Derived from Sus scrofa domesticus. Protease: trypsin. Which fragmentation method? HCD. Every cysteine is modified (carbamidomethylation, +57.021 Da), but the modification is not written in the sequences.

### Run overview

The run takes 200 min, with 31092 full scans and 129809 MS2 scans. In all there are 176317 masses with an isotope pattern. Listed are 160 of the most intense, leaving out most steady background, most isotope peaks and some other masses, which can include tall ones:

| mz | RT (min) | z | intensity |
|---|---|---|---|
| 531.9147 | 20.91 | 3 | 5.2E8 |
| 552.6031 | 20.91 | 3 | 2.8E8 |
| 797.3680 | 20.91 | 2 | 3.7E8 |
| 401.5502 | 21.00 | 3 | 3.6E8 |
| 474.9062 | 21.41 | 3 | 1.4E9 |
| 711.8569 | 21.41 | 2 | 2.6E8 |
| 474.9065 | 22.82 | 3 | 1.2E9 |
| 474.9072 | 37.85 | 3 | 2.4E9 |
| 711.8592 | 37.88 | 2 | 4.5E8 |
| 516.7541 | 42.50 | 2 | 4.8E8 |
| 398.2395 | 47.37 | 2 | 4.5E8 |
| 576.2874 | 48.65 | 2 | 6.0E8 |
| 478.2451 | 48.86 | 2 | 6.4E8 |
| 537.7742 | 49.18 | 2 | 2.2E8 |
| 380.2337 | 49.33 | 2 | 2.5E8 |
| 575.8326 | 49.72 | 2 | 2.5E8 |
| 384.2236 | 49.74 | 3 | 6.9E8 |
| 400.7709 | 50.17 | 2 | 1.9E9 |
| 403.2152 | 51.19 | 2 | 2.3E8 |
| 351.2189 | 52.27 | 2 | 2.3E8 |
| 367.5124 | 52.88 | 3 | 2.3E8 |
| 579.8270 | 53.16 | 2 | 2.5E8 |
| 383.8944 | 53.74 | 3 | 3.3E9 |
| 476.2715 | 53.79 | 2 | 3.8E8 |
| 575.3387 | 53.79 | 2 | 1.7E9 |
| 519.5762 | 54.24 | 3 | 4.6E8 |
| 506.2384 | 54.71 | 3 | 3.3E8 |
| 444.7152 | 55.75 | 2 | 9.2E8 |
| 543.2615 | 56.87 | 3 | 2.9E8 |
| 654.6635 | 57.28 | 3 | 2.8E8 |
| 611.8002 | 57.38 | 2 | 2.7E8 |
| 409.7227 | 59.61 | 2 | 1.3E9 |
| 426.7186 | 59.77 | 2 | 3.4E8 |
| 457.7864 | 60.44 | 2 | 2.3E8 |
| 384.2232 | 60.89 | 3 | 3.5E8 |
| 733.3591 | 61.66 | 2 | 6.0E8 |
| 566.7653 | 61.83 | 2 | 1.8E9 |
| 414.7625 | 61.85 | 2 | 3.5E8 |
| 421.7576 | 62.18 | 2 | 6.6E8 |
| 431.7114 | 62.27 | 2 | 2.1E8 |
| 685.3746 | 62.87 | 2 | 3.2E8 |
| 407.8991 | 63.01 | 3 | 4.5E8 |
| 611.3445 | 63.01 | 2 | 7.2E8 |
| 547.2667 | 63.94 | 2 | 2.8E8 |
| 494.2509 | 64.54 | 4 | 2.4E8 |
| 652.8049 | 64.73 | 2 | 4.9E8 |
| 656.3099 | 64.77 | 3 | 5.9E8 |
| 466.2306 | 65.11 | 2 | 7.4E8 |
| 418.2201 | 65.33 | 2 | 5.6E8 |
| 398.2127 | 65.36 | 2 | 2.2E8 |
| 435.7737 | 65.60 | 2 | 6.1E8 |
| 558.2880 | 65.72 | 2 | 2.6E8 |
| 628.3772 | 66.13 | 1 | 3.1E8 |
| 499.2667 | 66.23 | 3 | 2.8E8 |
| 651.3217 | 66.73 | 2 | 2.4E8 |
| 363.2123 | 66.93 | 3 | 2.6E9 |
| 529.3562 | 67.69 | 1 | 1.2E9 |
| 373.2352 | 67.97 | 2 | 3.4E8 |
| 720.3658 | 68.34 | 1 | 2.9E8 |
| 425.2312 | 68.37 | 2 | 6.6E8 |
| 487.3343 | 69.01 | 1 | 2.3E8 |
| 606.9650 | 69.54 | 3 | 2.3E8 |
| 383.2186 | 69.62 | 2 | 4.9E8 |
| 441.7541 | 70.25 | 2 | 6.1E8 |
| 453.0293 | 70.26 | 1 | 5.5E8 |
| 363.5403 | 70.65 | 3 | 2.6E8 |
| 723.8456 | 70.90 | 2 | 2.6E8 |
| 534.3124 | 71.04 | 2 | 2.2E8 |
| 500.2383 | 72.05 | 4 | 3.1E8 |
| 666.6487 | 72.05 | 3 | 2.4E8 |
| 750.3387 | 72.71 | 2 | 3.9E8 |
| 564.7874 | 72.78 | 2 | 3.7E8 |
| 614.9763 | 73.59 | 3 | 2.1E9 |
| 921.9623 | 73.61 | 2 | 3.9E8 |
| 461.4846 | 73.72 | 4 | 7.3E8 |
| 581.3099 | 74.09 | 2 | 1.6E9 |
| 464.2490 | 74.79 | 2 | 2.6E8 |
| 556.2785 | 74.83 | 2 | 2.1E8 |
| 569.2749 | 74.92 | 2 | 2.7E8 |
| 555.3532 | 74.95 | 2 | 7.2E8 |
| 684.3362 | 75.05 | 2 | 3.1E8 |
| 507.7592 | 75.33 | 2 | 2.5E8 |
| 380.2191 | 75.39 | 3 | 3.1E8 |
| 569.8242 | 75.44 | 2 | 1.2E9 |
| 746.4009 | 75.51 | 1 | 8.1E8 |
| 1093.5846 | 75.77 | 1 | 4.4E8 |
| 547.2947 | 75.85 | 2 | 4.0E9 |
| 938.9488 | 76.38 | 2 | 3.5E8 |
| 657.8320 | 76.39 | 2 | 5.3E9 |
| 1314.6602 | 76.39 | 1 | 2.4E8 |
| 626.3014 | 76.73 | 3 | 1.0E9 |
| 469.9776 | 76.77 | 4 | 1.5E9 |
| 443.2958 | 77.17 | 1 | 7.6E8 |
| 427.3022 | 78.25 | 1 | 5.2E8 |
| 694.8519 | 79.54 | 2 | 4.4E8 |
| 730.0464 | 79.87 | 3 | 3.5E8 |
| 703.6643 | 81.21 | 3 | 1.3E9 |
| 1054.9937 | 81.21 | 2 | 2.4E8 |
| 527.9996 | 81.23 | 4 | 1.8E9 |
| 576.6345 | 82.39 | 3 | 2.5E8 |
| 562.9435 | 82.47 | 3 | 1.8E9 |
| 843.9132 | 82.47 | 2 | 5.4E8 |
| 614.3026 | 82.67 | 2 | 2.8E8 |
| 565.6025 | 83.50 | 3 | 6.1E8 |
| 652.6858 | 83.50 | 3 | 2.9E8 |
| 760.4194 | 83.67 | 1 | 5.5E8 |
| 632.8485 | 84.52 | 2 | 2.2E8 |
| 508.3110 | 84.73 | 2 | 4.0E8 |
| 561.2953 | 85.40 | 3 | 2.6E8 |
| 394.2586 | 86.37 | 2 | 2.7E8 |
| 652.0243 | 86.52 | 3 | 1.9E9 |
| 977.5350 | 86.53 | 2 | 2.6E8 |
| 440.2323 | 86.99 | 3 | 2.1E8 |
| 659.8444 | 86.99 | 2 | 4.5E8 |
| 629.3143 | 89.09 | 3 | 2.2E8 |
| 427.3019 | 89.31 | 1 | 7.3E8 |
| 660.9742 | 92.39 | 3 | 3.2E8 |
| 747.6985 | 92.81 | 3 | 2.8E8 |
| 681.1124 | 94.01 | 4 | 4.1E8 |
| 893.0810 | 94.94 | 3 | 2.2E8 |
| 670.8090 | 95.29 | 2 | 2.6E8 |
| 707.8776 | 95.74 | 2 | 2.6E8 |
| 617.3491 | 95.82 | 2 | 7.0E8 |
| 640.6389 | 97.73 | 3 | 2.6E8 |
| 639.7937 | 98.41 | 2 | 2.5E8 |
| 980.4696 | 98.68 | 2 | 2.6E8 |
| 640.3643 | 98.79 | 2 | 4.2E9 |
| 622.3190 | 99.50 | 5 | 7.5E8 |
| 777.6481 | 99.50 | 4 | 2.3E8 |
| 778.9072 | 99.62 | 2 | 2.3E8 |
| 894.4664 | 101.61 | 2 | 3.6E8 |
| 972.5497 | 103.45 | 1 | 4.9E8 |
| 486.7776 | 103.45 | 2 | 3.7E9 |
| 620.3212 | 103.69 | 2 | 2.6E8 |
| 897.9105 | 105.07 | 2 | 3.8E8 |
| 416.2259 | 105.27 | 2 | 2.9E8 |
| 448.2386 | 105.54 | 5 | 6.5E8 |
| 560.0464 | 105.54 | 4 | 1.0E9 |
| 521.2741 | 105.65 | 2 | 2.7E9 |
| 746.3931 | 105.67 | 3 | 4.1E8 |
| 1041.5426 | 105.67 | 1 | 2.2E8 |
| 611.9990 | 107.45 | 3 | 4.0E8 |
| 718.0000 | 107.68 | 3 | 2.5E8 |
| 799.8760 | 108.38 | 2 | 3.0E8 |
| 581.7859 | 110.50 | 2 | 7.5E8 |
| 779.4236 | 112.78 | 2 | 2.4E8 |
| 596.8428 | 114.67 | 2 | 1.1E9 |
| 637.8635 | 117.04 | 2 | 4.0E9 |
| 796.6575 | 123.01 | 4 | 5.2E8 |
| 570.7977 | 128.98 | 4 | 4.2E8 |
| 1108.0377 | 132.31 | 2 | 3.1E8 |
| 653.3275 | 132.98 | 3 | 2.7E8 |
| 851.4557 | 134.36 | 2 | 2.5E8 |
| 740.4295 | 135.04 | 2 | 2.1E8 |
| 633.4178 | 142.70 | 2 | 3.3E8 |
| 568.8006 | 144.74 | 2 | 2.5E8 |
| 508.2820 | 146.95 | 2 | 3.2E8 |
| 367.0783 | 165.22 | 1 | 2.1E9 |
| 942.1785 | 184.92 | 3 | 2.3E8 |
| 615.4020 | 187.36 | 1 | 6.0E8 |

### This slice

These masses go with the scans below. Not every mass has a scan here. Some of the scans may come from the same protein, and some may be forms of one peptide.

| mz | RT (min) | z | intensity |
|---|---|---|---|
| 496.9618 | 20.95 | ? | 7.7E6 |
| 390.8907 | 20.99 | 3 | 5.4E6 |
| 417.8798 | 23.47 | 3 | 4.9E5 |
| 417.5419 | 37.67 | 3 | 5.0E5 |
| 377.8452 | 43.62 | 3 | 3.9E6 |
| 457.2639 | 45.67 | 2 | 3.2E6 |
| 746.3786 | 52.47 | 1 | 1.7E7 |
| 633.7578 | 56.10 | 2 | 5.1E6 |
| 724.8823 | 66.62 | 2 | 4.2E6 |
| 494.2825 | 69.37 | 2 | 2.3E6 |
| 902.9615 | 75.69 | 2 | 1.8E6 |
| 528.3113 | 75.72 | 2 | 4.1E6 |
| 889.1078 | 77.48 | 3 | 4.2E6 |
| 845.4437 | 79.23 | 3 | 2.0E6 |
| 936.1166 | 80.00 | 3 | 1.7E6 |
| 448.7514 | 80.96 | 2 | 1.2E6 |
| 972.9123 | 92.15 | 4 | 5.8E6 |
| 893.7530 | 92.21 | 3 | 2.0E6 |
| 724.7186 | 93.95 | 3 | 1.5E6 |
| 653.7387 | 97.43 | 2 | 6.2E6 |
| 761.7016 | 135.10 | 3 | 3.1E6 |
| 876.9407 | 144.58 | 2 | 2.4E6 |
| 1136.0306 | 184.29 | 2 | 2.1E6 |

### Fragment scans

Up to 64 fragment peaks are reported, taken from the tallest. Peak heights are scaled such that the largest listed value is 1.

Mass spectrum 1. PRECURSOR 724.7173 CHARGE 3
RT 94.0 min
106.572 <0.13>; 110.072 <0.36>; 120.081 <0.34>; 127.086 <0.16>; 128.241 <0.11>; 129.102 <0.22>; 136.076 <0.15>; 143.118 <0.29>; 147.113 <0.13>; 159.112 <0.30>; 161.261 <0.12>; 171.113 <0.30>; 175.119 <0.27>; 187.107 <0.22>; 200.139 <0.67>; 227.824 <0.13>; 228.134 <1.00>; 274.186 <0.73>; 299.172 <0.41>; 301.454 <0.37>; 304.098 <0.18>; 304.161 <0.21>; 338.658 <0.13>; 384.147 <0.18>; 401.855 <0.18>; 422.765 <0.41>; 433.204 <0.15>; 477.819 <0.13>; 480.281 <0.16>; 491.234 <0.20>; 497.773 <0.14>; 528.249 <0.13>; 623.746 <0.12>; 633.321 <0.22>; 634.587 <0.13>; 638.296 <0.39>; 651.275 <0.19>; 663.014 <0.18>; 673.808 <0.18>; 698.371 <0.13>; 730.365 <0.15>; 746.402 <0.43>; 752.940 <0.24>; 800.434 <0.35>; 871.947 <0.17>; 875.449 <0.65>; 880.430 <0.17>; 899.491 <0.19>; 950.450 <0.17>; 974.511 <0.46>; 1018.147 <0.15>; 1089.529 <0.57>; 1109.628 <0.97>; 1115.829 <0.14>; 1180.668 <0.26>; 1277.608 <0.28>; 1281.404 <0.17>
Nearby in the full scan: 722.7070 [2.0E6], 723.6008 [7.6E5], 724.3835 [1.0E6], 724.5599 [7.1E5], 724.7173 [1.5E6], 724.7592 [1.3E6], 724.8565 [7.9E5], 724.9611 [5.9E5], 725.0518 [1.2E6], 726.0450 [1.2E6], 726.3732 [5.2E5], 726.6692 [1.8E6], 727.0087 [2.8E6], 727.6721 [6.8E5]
Marked peaks: {"H immonium": 110.07, "y1": 175.12, "a2": 200.14, "b2": 228.13, "b3": 299.17, "PANHA internal": 491.23, "y15 2+": 800.43, "y8": 899.49, "y10": 1109.63, "y11": 1180.67}
Possible peptides:
- NLALCPANHAPLQEASVIPR as its M+1 isotope (probable)
Protein: Junction plakoglobin (Jup, Q8WNW3)

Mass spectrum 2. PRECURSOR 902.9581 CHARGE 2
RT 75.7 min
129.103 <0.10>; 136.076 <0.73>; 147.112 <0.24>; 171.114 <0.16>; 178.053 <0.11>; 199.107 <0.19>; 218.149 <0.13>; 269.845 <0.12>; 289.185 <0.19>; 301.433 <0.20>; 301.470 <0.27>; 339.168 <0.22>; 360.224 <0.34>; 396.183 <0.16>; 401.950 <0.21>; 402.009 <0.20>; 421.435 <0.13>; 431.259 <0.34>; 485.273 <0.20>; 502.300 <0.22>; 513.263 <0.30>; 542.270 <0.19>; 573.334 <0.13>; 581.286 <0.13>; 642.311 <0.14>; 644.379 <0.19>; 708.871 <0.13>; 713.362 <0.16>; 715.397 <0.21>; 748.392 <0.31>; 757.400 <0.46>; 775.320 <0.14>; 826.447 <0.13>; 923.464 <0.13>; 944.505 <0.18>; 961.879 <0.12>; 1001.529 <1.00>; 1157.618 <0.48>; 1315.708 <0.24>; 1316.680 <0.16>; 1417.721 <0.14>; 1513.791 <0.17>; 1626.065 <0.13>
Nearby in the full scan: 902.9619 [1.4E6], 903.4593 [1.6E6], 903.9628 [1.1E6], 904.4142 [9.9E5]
Marked peaks: {"y1-H2O": 129.10, "Y immonium": 136.08, "y1": 147.11, "PT-CO internal": 171.11, "PT internal": 199.11, "y2": 218.15, "y3": 289.19, "y4": 360.22, "y5": 431.26, "y6-NH3": 485.27, "y6": 502.30, "PTGTGV internal": 513.26, "y7": 573.33, "y8": 644.38, "y17 2+": 708.87, "y9": 715.40, "y18-H2O 2+": 748.39, "y18 2+": 757.40, "y10-NH3": 826.45, "y11": 944.51, "y12": 1001.53, "y14": 1157.62, "y16": 1315.71, "y18": 1513.79}
Possible peptides:
- AGYPTGTGVGTQAAAAAAAAK (secure)
Protein: Elastin (A0A480N1Y7)

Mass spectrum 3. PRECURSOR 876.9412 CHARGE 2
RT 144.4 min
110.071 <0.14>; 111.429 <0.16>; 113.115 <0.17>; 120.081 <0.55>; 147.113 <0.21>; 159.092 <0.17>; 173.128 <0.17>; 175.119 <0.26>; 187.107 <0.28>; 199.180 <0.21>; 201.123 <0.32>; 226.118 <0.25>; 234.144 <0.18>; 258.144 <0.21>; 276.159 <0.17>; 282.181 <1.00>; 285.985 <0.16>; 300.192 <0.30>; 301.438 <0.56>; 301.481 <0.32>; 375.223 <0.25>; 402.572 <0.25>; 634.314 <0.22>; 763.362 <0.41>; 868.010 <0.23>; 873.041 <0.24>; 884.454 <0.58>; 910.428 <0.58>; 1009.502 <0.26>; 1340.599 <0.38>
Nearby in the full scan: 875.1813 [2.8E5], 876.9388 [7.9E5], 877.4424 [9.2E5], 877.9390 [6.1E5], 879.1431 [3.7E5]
Marked peaks: {"F immonium": 120.08, "y1": 147.11, "SL-CO internal": 173.13, "b2": 187.11, "SL internal": 201.12, "y2-H2O": 258.14, "y2": 276.16, "b3-H2O": 282.18, "b3": 300.19, "y3": 375.22, "y5": 634.31, "y6": 763.36, "y7": 910.43, "y8": 1009.50, "y11": 1340.60}
Possible peptides:
- VSLLDDTVFECVVEK (secure)
Protein: Protein 4.1 (A0A8D0T4P3)

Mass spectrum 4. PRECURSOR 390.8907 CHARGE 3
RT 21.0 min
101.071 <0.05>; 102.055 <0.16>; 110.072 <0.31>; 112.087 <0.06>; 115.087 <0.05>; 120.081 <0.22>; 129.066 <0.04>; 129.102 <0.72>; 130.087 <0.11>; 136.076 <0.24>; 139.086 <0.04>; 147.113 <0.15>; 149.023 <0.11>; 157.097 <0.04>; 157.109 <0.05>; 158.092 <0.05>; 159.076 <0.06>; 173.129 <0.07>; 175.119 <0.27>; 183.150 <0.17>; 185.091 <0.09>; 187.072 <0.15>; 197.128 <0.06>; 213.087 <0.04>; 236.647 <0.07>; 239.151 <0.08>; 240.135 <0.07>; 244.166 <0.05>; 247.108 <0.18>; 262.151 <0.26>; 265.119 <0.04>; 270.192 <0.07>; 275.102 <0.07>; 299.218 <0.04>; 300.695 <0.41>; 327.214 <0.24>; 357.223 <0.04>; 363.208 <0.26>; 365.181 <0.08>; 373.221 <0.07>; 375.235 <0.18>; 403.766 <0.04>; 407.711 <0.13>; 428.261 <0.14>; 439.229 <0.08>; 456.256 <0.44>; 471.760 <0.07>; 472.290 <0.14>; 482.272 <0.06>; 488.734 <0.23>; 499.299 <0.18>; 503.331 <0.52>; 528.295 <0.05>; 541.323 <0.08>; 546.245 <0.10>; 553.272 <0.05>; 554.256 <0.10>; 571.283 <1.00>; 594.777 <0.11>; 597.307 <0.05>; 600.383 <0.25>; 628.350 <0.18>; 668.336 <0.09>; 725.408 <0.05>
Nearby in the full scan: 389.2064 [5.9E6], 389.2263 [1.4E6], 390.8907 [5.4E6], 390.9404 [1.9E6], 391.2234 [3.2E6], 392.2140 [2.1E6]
Marked peaks: {"E immonium": 102.06, "R-NH3 immonium": 112.09, "y1-H2O": 129.10, "y1-NH3": 130.09, "y1": 147.11, "b2": 270.19, "a3": 299.22, "y5 2+": 300.70, "b3": 327.21, "LSR internal": 357.22, "y3-NH3": 373.22, "a4": 428.26, "b4-NH3": 439.23, "b4": 456.26, "y4": 503.33, "b5-H2O": 553.27, "b5-NH3": 554.26, "b5": 571.28, "y5": 600.38, "b6": 668.34}
Possible peptides:
- RLGEDPLSRK (probable)
Protein: Eukaryotic translation initiation factor 3 subunit A (EIF3A, A0A0B8S089)

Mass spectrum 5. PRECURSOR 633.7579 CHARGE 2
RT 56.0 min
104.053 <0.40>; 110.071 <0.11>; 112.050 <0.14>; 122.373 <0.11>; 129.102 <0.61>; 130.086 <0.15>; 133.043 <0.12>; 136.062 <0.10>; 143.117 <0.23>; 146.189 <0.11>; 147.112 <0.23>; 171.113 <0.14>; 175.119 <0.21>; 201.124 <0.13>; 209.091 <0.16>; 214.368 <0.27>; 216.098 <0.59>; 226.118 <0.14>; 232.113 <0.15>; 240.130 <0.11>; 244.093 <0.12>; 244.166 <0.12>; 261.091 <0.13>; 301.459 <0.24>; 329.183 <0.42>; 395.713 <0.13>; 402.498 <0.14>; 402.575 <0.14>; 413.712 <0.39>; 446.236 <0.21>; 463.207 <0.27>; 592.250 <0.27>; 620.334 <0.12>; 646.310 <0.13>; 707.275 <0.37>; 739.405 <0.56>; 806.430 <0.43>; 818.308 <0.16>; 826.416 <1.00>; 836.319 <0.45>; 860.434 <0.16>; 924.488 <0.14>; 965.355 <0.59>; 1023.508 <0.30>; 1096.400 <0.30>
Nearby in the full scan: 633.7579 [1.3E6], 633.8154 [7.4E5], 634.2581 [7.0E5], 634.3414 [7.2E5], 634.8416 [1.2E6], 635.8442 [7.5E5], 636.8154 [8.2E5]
Marked peaks: {"M immonium": 104.05, "C(cam) immonium": 133.04, "a2": 143.12, "b2": 171.11, "y1": 175.12, "y4": 463.21, "y5": 592.25, "y6": 707.28, "y7-H2O": 818.31, "y7": 836.32, "y8": 965.36, "y9": 1096.40}
Possible peptides:
- GLMEEDEACGR (secure)
Protein: Junction plakoglobin (Jup, Q8WNW3)

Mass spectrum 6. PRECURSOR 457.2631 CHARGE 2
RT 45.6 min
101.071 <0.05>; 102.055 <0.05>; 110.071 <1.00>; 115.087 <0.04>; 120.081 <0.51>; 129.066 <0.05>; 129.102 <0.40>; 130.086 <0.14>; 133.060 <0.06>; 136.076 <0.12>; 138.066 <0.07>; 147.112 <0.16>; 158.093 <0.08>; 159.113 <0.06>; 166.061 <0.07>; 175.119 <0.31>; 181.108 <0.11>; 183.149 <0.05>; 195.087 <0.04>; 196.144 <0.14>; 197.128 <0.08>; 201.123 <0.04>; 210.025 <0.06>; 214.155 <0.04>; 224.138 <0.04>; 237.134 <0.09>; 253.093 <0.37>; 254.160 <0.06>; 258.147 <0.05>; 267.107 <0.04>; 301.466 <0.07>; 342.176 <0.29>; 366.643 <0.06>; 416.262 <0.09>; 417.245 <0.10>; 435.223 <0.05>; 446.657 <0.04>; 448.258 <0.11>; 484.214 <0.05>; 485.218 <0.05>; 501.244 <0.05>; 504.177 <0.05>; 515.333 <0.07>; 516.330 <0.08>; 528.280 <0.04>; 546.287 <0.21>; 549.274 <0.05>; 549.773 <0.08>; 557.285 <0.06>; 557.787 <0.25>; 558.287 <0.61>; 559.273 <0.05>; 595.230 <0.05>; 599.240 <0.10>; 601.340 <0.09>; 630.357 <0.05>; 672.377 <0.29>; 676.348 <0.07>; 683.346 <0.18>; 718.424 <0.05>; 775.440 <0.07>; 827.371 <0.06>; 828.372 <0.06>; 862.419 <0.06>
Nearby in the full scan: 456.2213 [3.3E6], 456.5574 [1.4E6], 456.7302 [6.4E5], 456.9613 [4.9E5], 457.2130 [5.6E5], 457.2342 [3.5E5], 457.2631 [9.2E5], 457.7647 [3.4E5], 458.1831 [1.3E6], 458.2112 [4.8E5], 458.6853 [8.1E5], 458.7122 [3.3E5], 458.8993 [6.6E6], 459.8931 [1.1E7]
Marked peaks: {"a1": 101.07, "y1-NH3": 158.09, "y1": 175.12, "a2": 214.16, "b2-H2O": 224.14, "y4": 416.26, "precursor-H2O 2+": 448.26, "y6": 601.34, "y7": 672.38}
Possible peptides:
- QLAGQALGR (probable)
Protein: EMILIN-1 (EMILIN1, A0A8D1N8G0)

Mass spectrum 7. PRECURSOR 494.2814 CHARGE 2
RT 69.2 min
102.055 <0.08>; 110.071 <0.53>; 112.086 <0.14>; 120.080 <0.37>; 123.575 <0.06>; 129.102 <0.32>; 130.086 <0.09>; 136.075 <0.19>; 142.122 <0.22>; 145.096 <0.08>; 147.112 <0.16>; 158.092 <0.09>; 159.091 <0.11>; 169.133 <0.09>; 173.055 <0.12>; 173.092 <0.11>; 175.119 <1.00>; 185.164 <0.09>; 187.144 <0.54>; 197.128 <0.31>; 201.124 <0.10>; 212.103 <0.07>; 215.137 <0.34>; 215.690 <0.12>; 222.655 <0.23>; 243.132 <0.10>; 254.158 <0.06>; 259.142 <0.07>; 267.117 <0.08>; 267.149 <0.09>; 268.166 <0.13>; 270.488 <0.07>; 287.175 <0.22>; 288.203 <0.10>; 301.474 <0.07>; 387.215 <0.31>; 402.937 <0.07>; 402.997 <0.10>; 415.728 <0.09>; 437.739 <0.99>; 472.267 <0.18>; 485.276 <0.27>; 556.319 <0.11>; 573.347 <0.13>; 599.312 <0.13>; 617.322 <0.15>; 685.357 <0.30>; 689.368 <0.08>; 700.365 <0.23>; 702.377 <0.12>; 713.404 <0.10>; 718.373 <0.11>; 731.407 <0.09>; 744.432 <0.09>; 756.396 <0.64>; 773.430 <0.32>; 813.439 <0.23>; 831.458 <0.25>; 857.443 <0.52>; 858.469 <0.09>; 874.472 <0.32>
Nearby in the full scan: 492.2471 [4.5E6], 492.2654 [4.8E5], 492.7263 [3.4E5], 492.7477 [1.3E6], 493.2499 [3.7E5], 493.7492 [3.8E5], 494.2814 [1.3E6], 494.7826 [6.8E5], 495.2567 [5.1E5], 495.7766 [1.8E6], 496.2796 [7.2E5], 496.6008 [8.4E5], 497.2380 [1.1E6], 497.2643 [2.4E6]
Marked peaks: {"E immonium": 102.06, "R-NH3 immonium": 112.09, "TA-CO internal": 145.10, "y1-NH3": 158.09, "TA internal": 173.09, "y1": 175.12, "a2": 187.14, "b2-H2O": 197.13, "b2": 215.14, "b3-H2O": 268.17, "y4 2+": 287.18, "y2": 288.20, "y6 2+": 387.22, "y7 2+": 437.74, "precursor-H2O 2+": 485.28, "y4-NH3": 556.32, "y4": 573.35, "y5-NH3": 685.36, "b6": 700.37, "y5": 702.38, "y6-NH3": 756.40, "y6": 773.43, "b7": 813.44, "y7-NH3": 857.44, "y7": 874.47}
Possible peptides:
- ITAEERLR (uncertain)
- TIAEERLR (outside chance)
The order of two neighbouring residues is in doubt.

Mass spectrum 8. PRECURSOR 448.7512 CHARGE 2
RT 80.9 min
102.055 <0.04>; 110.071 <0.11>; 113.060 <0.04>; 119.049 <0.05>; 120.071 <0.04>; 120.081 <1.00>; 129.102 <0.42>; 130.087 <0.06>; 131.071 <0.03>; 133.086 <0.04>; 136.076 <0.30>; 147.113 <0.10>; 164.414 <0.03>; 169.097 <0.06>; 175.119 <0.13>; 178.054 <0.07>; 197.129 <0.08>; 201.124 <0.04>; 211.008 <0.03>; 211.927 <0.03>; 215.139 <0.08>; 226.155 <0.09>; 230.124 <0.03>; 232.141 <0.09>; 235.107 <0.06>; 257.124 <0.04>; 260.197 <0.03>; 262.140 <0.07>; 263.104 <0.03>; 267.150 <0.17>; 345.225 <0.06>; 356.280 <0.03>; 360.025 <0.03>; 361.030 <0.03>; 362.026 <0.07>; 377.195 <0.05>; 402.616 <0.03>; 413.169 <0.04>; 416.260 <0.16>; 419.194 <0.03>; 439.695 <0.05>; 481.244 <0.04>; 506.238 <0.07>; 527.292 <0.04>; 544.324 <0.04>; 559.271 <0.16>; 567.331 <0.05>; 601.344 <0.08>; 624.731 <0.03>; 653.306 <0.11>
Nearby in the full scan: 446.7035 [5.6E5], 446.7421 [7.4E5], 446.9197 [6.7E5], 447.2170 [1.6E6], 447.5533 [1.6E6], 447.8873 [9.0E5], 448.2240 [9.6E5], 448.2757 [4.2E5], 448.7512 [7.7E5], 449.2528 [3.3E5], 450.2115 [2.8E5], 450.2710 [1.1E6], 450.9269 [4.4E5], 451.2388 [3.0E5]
Compared with scan 6, this peptide measures about 17.02 Da lighter. Shared peaks include scan 6's y1, y4 and y6.
Marked peaks: {"y1": 175.12, "a2": 197.13, "y2": 232.14, "y3": 345.23, "y4": 416.26, "b5": 481.24, "y5-NH3": 527.29, "y5": 544.32, "y6": 601.34}
Possible peptides:
- [Gln->pyro-Glu]-QLAGQALGR (secure)
Protein: EMILIN-1 (EMILIN1, A0A8D1N8G0)

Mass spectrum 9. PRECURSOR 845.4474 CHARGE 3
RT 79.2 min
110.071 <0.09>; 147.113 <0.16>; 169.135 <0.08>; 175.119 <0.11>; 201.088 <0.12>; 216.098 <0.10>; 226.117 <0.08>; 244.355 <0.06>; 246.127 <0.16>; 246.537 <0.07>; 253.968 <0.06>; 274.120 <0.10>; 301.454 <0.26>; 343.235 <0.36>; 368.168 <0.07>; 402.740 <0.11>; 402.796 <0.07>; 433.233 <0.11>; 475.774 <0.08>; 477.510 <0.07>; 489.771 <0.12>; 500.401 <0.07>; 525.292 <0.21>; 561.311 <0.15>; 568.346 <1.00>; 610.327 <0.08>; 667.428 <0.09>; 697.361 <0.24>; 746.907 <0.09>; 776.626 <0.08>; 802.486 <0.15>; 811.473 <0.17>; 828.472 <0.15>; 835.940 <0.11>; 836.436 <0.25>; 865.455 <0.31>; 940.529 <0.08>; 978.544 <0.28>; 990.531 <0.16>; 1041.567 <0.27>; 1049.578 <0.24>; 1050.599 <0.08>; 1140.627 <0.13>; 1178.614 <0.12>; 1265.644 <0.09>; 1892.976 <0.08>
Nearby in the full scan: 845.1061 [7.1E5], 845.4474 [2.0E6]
Marked peaks: {"y1": 147.11, "AE internal": 201.09, "SQ internal": 216.10, "y3": 343.24, "b9 2+": 433.23, "b10 2+": 489.77, "b11 2+": 525.29, "y6": 568.35, "b7": 697.36, "y9": 811.47, "b9": 865.46, "b10": 978.54, "y11": 1041.57, "b11": 1049.58, "y12": 1140.63, "b12": 1178.61, "b13": 1265.64}
Possible peptides:
- SPRPTSAPAIAESQVTEGSVPGAPVK as its M+1 isotope (probable)
Protein: Protein 4.1 (A0A8D0T4P3)

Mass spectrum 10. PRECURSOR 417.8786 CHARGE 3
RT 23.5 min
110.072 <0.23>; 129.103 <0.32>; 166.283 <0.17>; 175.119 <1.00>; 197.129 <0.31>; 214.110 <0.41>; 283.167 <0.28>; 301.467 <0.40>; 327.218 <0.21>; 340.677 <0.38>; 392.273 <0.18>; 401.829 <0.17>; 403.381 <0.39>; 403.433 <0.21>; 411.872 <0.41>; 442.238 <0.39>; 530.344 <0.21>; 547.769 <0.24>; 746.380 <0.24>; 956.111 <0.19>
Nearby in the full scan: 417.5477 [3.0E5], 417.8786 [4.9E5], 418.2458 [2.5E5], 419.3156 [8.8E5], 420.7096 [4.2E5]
Marked peaks: {"y1": 175.12, "y4 2+": 283.17, "b3": 327.22, "y5 2+": 340.68, "precursor-NH3 3+": 411.87, "b4": 442.24, "y9 2+": 547.77}
Possible peptides:
- RGLDEDRFSR as its M+1 isotope (secure)
Protein: Eukaryotic translation initiation factor 3 subunit A (EIF3A, A0A0B8S089)

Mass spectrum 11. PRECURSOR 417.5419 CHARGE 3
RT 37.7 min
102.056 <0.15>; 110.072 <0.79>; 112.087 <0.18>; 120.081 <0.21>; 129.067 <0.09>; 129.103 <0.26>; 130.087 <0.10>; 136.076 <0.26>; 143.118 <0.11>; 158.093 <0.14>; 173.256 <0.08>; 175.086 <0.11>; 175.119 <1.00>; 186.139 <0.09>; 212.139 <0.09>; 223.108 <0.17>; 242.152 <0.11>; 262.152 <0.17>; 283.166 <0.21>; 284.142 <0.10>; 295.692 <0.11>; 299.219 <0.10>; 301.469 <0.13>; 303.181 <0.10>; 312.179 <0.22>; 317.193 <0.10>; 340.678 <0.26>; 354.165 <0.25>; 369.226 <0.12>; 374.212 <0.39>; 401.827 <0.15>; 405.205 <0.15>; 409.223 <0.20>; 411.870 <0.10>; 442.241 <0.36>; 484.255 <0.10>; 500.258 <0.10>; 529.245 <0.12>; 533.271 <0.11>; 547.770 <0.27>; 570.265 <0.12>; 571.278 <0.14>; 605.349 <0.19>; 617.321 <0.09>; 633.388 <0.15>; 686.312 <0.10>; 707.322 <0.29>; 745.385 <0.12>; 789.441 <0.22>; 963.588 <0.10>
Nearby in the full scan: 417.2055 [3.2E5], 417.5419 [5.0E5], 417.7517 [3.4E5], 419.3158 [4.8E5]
Marked peaks: {"E immonium": 102.06, "R-NH3 immonium": 112.09, "F immonium": 120.08, "y1-NH3": 158.09, "y1": 175.12, "y2": 262.15, "y4 2+": 283.17, "a3": 299.22, "y5 2+": 340.68, "y6 2+": 405.21, "y3": 409.22, "precursor-NH3 3+": 411.87, "b4": 442.24, "y9 2+": 547.77, "b5": 571.28, "b6": 686.31}
Possible peptides:
- RGLDEDRFSR (probable)
Protein: Eukaryotic translation initiation factor 3 subunit A (EIF3A, A0A0B8S089)

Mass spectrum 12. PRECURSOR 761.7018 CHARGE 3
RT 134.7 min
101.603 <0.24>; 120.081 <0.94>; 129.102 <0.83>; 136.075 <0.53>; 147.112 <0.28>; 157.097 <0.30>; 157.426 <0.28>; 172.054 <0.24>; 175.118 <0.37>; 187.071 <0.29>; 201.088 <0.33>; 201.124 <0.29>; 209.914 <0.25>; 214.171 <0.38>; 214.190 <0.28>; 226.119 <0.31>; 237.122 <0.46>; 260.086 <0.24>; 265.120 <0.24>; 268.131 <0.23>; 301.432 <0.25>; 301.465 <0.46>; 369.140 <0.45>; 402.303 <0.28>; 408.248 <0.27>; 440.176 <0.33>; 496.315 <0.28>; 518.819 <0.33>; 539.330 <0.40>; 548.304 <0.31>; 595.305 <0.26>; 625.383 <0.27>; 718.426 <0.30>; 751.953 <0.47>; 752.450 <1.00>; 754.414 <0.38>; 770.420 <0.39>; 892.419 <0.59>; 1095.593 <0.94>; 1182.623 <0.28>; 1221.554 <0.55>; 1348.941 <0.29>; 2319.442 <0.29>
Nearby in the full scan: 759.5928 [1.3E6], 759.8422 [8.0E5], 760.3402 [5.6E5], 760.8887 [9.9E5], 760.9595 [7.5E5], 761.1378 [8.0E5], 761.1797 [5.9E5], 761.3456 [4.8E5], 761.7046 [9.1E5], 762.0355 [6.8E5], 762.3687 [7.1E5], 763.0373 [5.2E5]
Marked peaks: {"y1": 175.12, "b2": 201.09, "b4-H2O": 369.14, "b5-H2O": 440.18, "y9 2+": 548.30, "y5": 625.38, "y6": 754.41, "y9": 1095.59, "y10": 1182.62}
Possible peptides:
- EAADAIDAEGASSPLMELLHSR (probable)
Protein: Junction plakoglobin (Jup, Q8WNW3)

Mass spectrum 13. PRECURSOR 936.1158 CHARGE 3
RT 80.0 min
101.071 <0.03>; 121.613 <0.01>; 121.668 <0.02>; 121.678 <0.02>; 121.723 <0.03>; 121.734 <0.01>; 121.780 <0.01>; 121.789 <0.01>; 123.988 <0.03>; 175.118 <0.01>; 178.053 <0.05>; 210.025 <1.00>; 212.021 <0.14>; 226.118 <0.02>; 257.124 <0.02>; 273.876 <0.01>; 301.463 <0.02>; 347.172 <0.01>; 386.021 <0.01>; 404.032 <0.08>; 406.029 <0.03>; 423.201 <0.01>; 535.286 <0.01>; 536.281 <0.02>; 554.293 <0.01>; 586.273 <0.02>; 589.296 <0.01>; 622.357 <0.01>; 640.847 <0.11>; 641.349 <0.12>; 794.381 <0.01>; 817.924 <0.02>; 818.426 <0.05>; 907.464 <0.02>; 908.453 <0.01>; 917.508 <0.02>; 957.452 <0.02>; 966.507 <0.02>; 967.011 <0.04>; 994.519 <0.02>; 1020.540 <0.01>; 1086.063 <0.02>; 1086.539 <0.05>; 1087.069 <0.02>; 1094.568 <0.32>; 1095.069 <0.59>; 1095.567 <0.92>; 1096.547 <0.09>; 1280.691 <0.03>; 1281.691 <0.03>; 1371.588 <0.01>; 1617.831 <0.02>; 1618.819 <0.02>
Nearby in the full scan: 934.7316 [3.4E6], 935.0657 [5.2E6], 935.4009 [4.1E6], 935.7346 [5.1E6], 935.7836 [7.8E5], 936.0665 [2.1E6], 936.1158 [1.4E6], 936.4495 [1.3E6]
Marked peaks: {"Q immonium": 101.07, "y1": 175.12, "y5": 535.29, "y7": 794.38, "y8": 957.45, "b9": 994.52}
Possible peptides:
- KTTTYTQAVPQSQGDLEYQMSTTAR as its M+1 isotope (uncertain)
Protein: Junction plakoglobin (Jup, Q8WNW3), if the peptide is right

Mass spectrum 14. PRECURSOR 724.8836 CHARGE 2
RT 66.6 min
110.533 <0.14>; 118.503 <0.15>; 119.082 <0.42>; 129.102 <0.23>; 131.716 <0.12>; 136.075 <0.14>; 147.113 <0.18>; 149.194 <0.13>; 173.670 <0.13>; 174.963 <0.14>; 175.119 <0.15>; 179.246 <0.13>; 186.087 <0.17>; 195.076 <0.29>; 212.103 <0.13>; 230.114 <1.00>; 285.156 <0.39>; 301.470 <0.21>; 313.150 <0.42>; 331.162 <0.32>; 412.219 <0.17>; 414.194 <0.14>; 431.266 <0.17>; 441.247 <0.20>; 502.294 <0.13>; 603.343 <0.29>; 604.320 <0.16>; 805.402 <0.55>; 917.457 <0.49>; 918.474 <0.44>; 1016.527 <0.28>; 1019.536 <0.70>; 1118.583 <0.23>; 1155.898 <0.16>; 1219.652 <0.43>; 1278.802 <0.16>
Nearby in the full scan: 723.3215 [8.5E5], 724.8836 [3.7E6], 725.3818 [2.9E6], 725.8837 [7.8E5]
Marked peaks: {"y1-H2O": 129.10, "y1": 147.11, "AN internal": 186.09, "b2-H2O": 212.10, "b2": 230.11, "NAV internal": 285.16, "b3-H2O": 313.15, "b3": 331.16, "b4-H2O": 412.22, "y4": 431.27, "y5": 502.29, "y6": 603.34, "y8": 805.40, "y9": 918.47, "y10": 1019.54, "y11": 1118.58, "y12": 1219.65}
Possible peptides:
- TQTVTLSDTANAVK (secure)
Protein: Protein 4.1 (A0A8D0T4P3)

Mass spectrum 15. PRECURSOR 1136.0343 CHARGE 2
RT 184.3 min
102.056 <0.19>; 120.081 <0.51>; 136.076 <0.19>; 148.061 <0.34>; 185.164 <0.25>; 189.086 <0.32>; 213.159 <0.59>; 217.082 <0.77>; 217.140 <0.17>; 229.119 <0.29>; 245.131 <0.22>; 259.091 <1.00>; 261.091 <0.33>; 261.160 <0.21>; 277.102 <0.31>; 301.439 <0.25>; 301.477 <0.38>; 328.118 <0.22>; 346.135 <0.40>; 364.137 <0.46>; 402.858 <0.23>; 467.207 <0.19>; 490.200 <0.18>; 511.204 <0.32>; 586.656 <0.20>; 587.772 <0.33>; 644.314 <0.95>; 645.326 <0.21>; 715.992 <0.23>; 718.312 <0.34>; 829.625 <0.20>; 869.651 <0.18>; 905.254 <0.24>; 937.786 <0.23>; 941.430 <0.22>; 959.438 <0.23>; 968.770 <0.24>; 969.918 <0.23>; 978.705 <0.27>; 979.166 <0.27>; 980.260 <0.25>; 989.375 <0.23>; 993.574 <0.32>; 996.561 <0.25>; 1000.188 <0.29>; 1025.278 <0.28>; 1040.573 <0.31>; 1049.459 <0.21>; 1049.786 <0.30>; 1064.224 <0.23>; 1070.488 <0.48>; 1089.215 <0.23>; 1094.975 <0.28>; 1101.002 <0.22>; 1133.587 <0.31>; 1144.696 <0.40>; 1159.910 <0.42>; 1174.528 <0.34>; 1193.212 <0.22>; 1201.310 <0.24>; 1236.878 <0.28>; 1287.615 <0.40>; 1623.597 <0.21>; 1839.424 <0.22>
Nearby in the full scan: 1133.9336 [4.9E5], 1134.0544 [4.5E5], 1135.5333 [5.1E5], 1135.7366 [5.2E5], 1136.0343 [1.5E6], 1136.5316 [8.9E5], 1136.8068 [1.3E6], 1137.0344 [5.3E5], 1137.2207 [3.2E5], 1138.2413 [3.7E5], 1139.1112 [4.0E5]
Marked peaks: {"E immonium": 102.06, "F immonium": 120.08, "y1": 148.06, "a2": 185.16, "b2": 213.16, "y2-H2O": 259.09, "y2": 277.10, "y3": 364.14, "y4": 511.20, "b6": 718.31, "b8-H2O": 941.43, "b8": 959.44, "b10": 1174.53, "b11": 1287.62}
Possible peptides:
- LVESECLQTNLVEMLFSEE as its M+1 isotope (secure)
Protein: Thioredoxin domain-containing protein 17 (A0A8D1ET61)

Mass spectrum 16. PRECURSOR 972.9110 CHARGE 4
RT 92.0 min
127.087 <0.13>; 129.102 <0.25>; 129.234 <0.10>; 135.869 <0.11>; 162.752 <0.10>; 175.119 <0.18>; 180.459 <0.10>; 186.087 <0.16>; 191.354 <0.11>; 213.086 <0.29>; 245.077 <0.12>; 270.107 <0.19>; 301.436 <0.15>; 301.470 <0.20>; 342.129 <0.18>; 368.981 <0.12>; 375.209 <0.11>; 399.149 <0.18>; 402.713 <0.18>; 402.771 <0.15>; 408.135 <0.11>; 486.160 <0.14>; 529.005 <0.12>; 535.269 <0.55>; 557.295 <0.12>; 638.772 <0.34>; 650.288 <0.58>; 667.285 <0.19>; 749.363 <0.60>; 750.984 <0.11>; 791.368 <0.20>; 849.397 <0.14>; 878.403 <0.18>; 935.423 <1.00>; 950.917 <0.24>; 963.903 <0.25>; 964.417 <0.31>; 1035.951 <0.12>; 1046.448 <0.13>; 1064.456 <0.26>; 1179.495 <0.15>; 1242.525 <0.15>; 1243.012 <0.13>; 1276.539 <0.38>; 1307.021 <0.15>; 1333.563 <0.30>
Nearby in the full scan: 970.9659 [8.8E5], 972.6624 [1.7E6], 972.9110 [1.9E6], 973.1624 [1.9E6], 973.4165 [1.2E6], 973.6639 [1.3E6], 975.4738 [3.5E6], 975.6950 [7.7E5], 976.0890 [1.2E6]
Marked peaks: {"y1": 175.12, "GQ internal": 186.09, "PD internal": 213.09, "DE internal": 245.08, "GPD internal": 270.11, "PDE internal": 342.13, "GPDE internal": 399.15, "y4": 535.27, "b5": 557.30, "y11 2+": 638.77, "y5": 650.29, "y12 2+": 667.29, "y6": 749.36, "b13 2+": 791.37, "b7": 849.40, "y7": 878.40, "y8": 935.42, "b8": 964.42, "y9-H2O": 1046.45, "y9": 1064.46, "y10": 1179.50, "b22 2+": 1242.53, "y11": 1276.54, "y12": 1333.56}
Possible peptides:
- KVDVDEYDENKFVDEEDGGDGQAGPDEGEVDSCLR as its M+1 isotope (uncertain)
- KVDVDEYDEN[Deamidated]KFVDEEDGGDGQAGPDEGEVDSCLR (outside chance)
Deamidation and a 13C precursor both add about 1 Da.
Protein: Actin-related protein 2/3 complex subunit 5 (ARPC5, A0A8D0P6N5), if the peptide is right

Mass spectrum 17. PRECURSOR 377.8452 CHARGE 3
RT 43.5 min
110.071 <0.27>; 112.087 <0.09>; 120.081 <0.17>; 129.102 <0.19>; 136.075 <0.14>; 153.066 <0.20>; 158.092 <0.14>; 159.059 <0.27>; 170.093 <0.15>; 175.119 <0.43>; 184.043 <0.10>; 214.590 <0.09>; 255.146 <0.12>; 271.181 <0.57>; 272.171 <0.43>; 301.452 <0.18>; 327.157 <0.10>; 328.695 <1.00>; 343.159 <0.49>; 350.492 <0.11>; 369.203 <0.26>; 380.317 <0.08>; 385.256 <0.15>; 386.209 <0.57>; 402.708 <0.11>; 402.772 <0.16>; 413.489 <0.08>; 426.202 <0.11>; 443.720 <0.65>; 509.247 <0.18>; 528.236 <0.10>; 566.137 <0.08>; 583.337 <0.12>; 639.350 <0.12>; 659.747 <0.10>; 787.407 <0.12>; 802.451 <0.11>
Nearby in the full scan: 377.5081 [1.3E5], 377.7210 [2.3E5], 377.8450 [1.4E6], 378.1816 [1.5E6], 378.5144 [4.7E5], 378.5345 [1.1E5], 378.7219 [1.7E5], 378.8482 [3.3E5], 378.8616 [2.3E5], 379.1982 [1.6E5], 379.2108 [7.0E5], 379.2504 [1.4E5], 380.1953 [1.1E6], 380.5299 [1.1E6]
Marked peaks: {"R-NH3 immonium": 112.09, "y1-NH3": 158.09, "y1": 175.12, "y2-NH3": 255.15, "y4 2+": 271.18, "y2": 272.17, "y5 2+": 328.70, "y3": 385.26, "y6 2+": 386.21, "y7 2+": 443.72, "y8 2+": 509.25, "y5-NH3": 639.35}
Possible peptides:
- NMDDDRIPR (secure)
Protein: Eukaryotic translation initiation factor 3 subunit A (EIF3A, A0A0B8S089)

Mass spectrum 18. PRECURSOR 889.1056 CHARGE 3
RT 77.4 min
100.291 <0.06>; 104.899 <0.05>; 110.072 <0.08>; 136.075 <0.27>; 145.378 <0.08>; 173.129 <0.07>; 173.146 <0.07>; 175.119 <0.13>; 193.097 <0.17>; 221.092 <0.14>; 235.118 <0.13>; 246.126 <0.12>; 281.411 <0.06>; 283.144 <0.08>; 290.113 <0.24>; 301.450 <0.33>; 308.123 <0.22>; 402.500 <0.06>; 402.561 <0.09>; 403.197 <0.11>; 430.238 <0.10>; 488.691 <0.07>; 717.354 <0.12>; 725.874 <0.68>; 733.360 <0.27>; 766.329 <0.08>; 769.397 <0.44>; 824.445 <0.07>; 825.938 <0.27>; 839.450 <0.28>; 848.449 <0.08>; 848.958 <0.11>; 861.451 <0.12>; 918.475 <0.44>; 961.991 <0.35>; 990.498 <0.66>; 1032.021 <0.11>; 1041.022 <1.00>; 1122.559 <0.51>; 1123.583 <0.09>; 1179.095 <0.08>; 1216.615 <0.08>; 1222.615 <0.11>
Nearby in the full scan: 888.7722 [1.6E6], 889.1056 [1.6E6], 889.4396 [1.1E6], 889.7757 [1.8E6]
Marked peaks: {"Y immonium": 136.08, "y1": 175.12, "a2": 193.10, "b2": 221.09, "b3-H2O": 290.11, "b3": 308.12, "b4-H2O": 403.20, "y4": 430.24, "y15-NH3 2+": 717.35, "y15 2+": 725.87, "y16 2+": 769.40, "y8-NH3": 824.45, "y17 2+": 825.94, "y18 2+": 861.45, "y20 2+": 918.48, "y21 2+": 961.99, "y22 2+": 990.50, "y23-H2O 2+": 1032.02, "y23 2+": 1041.02, "y24 2+": 1122.56, "y25 2+": 1179.10, "y26 2+": 1222.62}
Possible peptides:
- GYSLYTGSGGALSPGGAQAQSAPRPASR as its M+1 isotope (probable)
Protein: EMILIN-1 (EMILIN1, A0A8D1N8G0)

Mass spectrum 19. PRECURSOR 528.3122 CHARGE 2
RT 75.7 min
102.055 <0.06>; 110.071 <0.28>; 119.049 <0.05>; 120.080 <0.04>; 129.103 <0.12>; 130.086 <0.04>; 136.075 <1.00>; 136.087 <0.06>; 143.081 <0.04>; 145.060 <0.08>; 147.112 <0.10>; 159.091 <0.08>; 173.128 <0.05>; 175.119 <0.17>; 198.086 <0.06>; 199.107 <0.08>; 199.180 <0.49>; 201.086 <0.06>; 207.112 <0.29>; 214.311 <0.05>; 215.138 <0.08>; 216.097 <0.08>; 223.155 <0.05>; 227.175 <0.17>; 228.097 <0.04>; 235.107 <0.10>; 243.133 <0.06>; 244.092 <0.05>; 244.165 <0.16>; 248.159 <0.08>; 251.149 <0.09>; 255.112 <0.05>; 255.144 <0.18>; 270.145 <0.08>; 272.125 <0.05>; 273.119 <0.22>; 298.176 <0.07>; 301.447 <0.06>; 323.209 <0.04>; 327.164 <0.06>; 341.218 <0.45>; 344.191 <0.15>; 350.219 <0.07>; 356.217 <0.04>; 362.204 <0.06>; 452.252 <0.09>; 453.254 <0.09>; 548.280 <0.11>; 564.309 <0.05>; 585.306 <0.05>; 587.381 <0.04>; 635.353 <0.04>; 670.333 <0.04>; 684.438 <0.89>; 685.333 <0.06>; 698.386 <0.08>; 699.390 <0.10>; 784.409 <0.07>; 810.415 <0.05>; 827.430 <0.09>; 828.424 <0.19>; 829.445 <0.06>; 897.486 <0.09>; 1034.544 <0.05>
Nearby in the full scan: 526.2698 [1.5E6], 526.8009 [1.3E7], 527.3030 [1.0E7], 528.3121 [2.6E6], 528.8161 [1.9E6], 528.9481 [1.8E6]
Marked peaks: {"b2": 145.06, "y1": 175.12, "b3-H2O": 198.09, "b3": 216.10, "b4": 273.12, "y5": 587.38, "y6": 684.44}
Possible peptides:
- SGAGVPTVVLR (secure)
Protein: Nicastrin (NCSTN, A0A8D1WQM0)

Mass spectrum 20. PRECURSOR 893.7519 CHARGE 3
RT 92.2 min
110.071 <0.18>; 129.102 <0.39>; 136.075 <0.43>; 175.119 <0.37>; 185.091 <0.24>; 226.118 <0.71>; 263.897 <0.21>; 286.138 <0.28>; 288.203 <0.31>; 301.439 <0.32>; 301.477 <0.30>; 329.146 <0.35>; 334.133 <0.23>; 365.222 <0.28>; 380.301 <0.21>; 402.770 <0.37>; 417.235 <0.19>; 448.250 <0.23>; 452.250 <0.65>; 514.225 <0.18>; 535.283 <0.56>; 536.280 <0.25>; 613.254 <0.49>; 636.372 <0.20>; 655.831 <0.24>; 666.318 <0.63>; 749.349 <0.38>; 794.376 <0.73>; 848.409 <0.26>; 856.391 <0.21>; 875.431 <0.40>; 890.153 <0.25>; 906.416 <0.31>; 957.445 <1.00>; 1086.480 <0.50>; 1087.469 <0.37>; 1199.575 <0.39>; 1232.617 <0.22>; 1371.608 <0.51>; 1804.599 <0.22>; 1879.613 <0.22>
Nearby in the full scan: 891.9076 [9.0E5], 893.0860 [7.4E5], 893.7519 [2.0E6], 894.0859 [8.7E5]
Marked peaks: {"Y immonium": 136.08, "y1": 175.12, "b2-H2O": 185.09, "PQ internal": 226.12, "b3-H2O": 286.14, "y4": 448.25, "y5": 535.28, "PQSQGD internal": 613.25, "y6": 666.32, "b7-H2O": 749.35, "y7": 794.38, "b8-H2O": 848.41, "y16 2+": 906.42, "y8": 957.45, "y9": 1086.48, "y10": 1199.58, "y12": 1371.61}
Possible peptides:
- TTTYTQAVPQSQGDLEYQMSTTAR as its M+2 isotope (probable)
Protein: Junction plakoglobin (Jup, Q8WNW3)

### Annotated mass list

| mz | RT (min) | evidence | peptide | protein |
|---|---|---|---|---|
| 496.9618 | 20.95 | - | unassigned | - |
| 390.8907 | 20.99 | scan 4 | RLGEDPLSRK | EIF3A |
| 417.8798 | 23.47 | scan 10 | RGLDEDRFSR as its M+1 isotope | EIF3A |
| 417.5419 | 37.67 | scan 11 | RGLDEDRFSR | EIF3A |
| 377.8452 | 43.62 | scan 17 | NMDDDRIPR | EIF3A |
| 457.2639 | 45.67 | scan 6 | QLAGQALGR | EMILIN1 |
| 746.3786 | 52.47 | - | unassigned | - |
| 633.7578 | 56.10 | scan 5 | GLMEEDEACGR | Jup |
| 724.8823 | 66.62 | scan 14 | TQTVTLSDTANAVK | Protein 4.1 (A0A8D0T4P3) |
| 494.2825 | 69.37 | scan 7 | ITAEERLR (only a guess) | - |
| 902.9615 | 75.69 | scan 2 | AGYPTGTGVGTQAAAAAAAAK | Elastin (A0A480N1Y7) |
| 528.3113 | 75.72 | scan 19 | SGAGVPTVVLR | NCSTN |
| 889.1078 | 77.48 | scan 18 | GYSLYTGSGGALSPGGAQAQSAPRPASR as its M+1 isotope | EMILIN1 |
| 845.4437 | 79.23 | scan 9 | SPRPTSAPAIAESQVTEGSVPGAPVK as its M+1 isotope | Protein 4.1 (A0A8D0T4P3) |
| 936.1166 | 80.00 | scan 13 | KTTTYTQAVPQSQGDLEYQMSTTAR as its M+1 isotope (uncertain) | Jup, if the peptide is right |
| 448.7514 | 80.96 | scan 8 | [Gln->pyro-Glu]-QLAGQALGR | EMILIN1 |
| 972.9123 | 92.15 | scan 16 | KVDVDEYDENKFVDEEDGGDGQAGPDEGEVDSCLR as its M+1 isotope (uncertain) | ARPC5, if the peptide is right |
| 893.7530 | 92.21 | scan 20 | TTTYTQAVPQSQGDLEYQMSTTAR as its M+2 isotope | Jup |
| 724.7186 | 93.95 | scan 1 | NLALCPANHAPLQEASVIPR as its M+1 isotope | Jup |
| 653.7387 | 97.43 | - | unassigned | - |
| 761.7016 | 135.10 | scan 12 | EAADAIDAEGASSPLMELLHSR | Jup |
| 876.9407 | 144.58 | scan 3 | VSLLDDTVFECVVEK | Protein 4.1 (A0A8D0T4P3) |
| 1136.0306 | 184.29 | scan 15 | LVESECLQTNLVEMLFSEE as its M+1 isotope | Thioredoxin domain-containing protein 17 (A0A8D1ET61) |

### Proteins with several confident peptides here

- Scans 1, 5, 12 and 20: 4 peptides of Junction plakoglobin (Jup, Q8WNW3). These scans cover residues 41-51, 58-81, 507-526 and 616-637 of its 745 residues. Scan 13 may belong here too.
- Scans 3, 9 and 14: 3 peptides of Protein 4.1 (A0A8D0T4P3). These scans cover residues 233-247, 574-599 and 899-912 of its 1029 residues.
- Scans 4, 10, 11 and 17: 3 peptides of Eukaryotic translation initiation factor 3 subunit A (EIF3A, A0A0B8S089). These scans cover residues 877-886, 970-979 and 1131-1139 of its 1376 residues.
- Scans 6, 8 and 18: 2 peptides of EMILIN-1 (EMILIN1, A0A8D1N8G0). These scans cover residues 303-330 and 618-626 of its 1292 residues.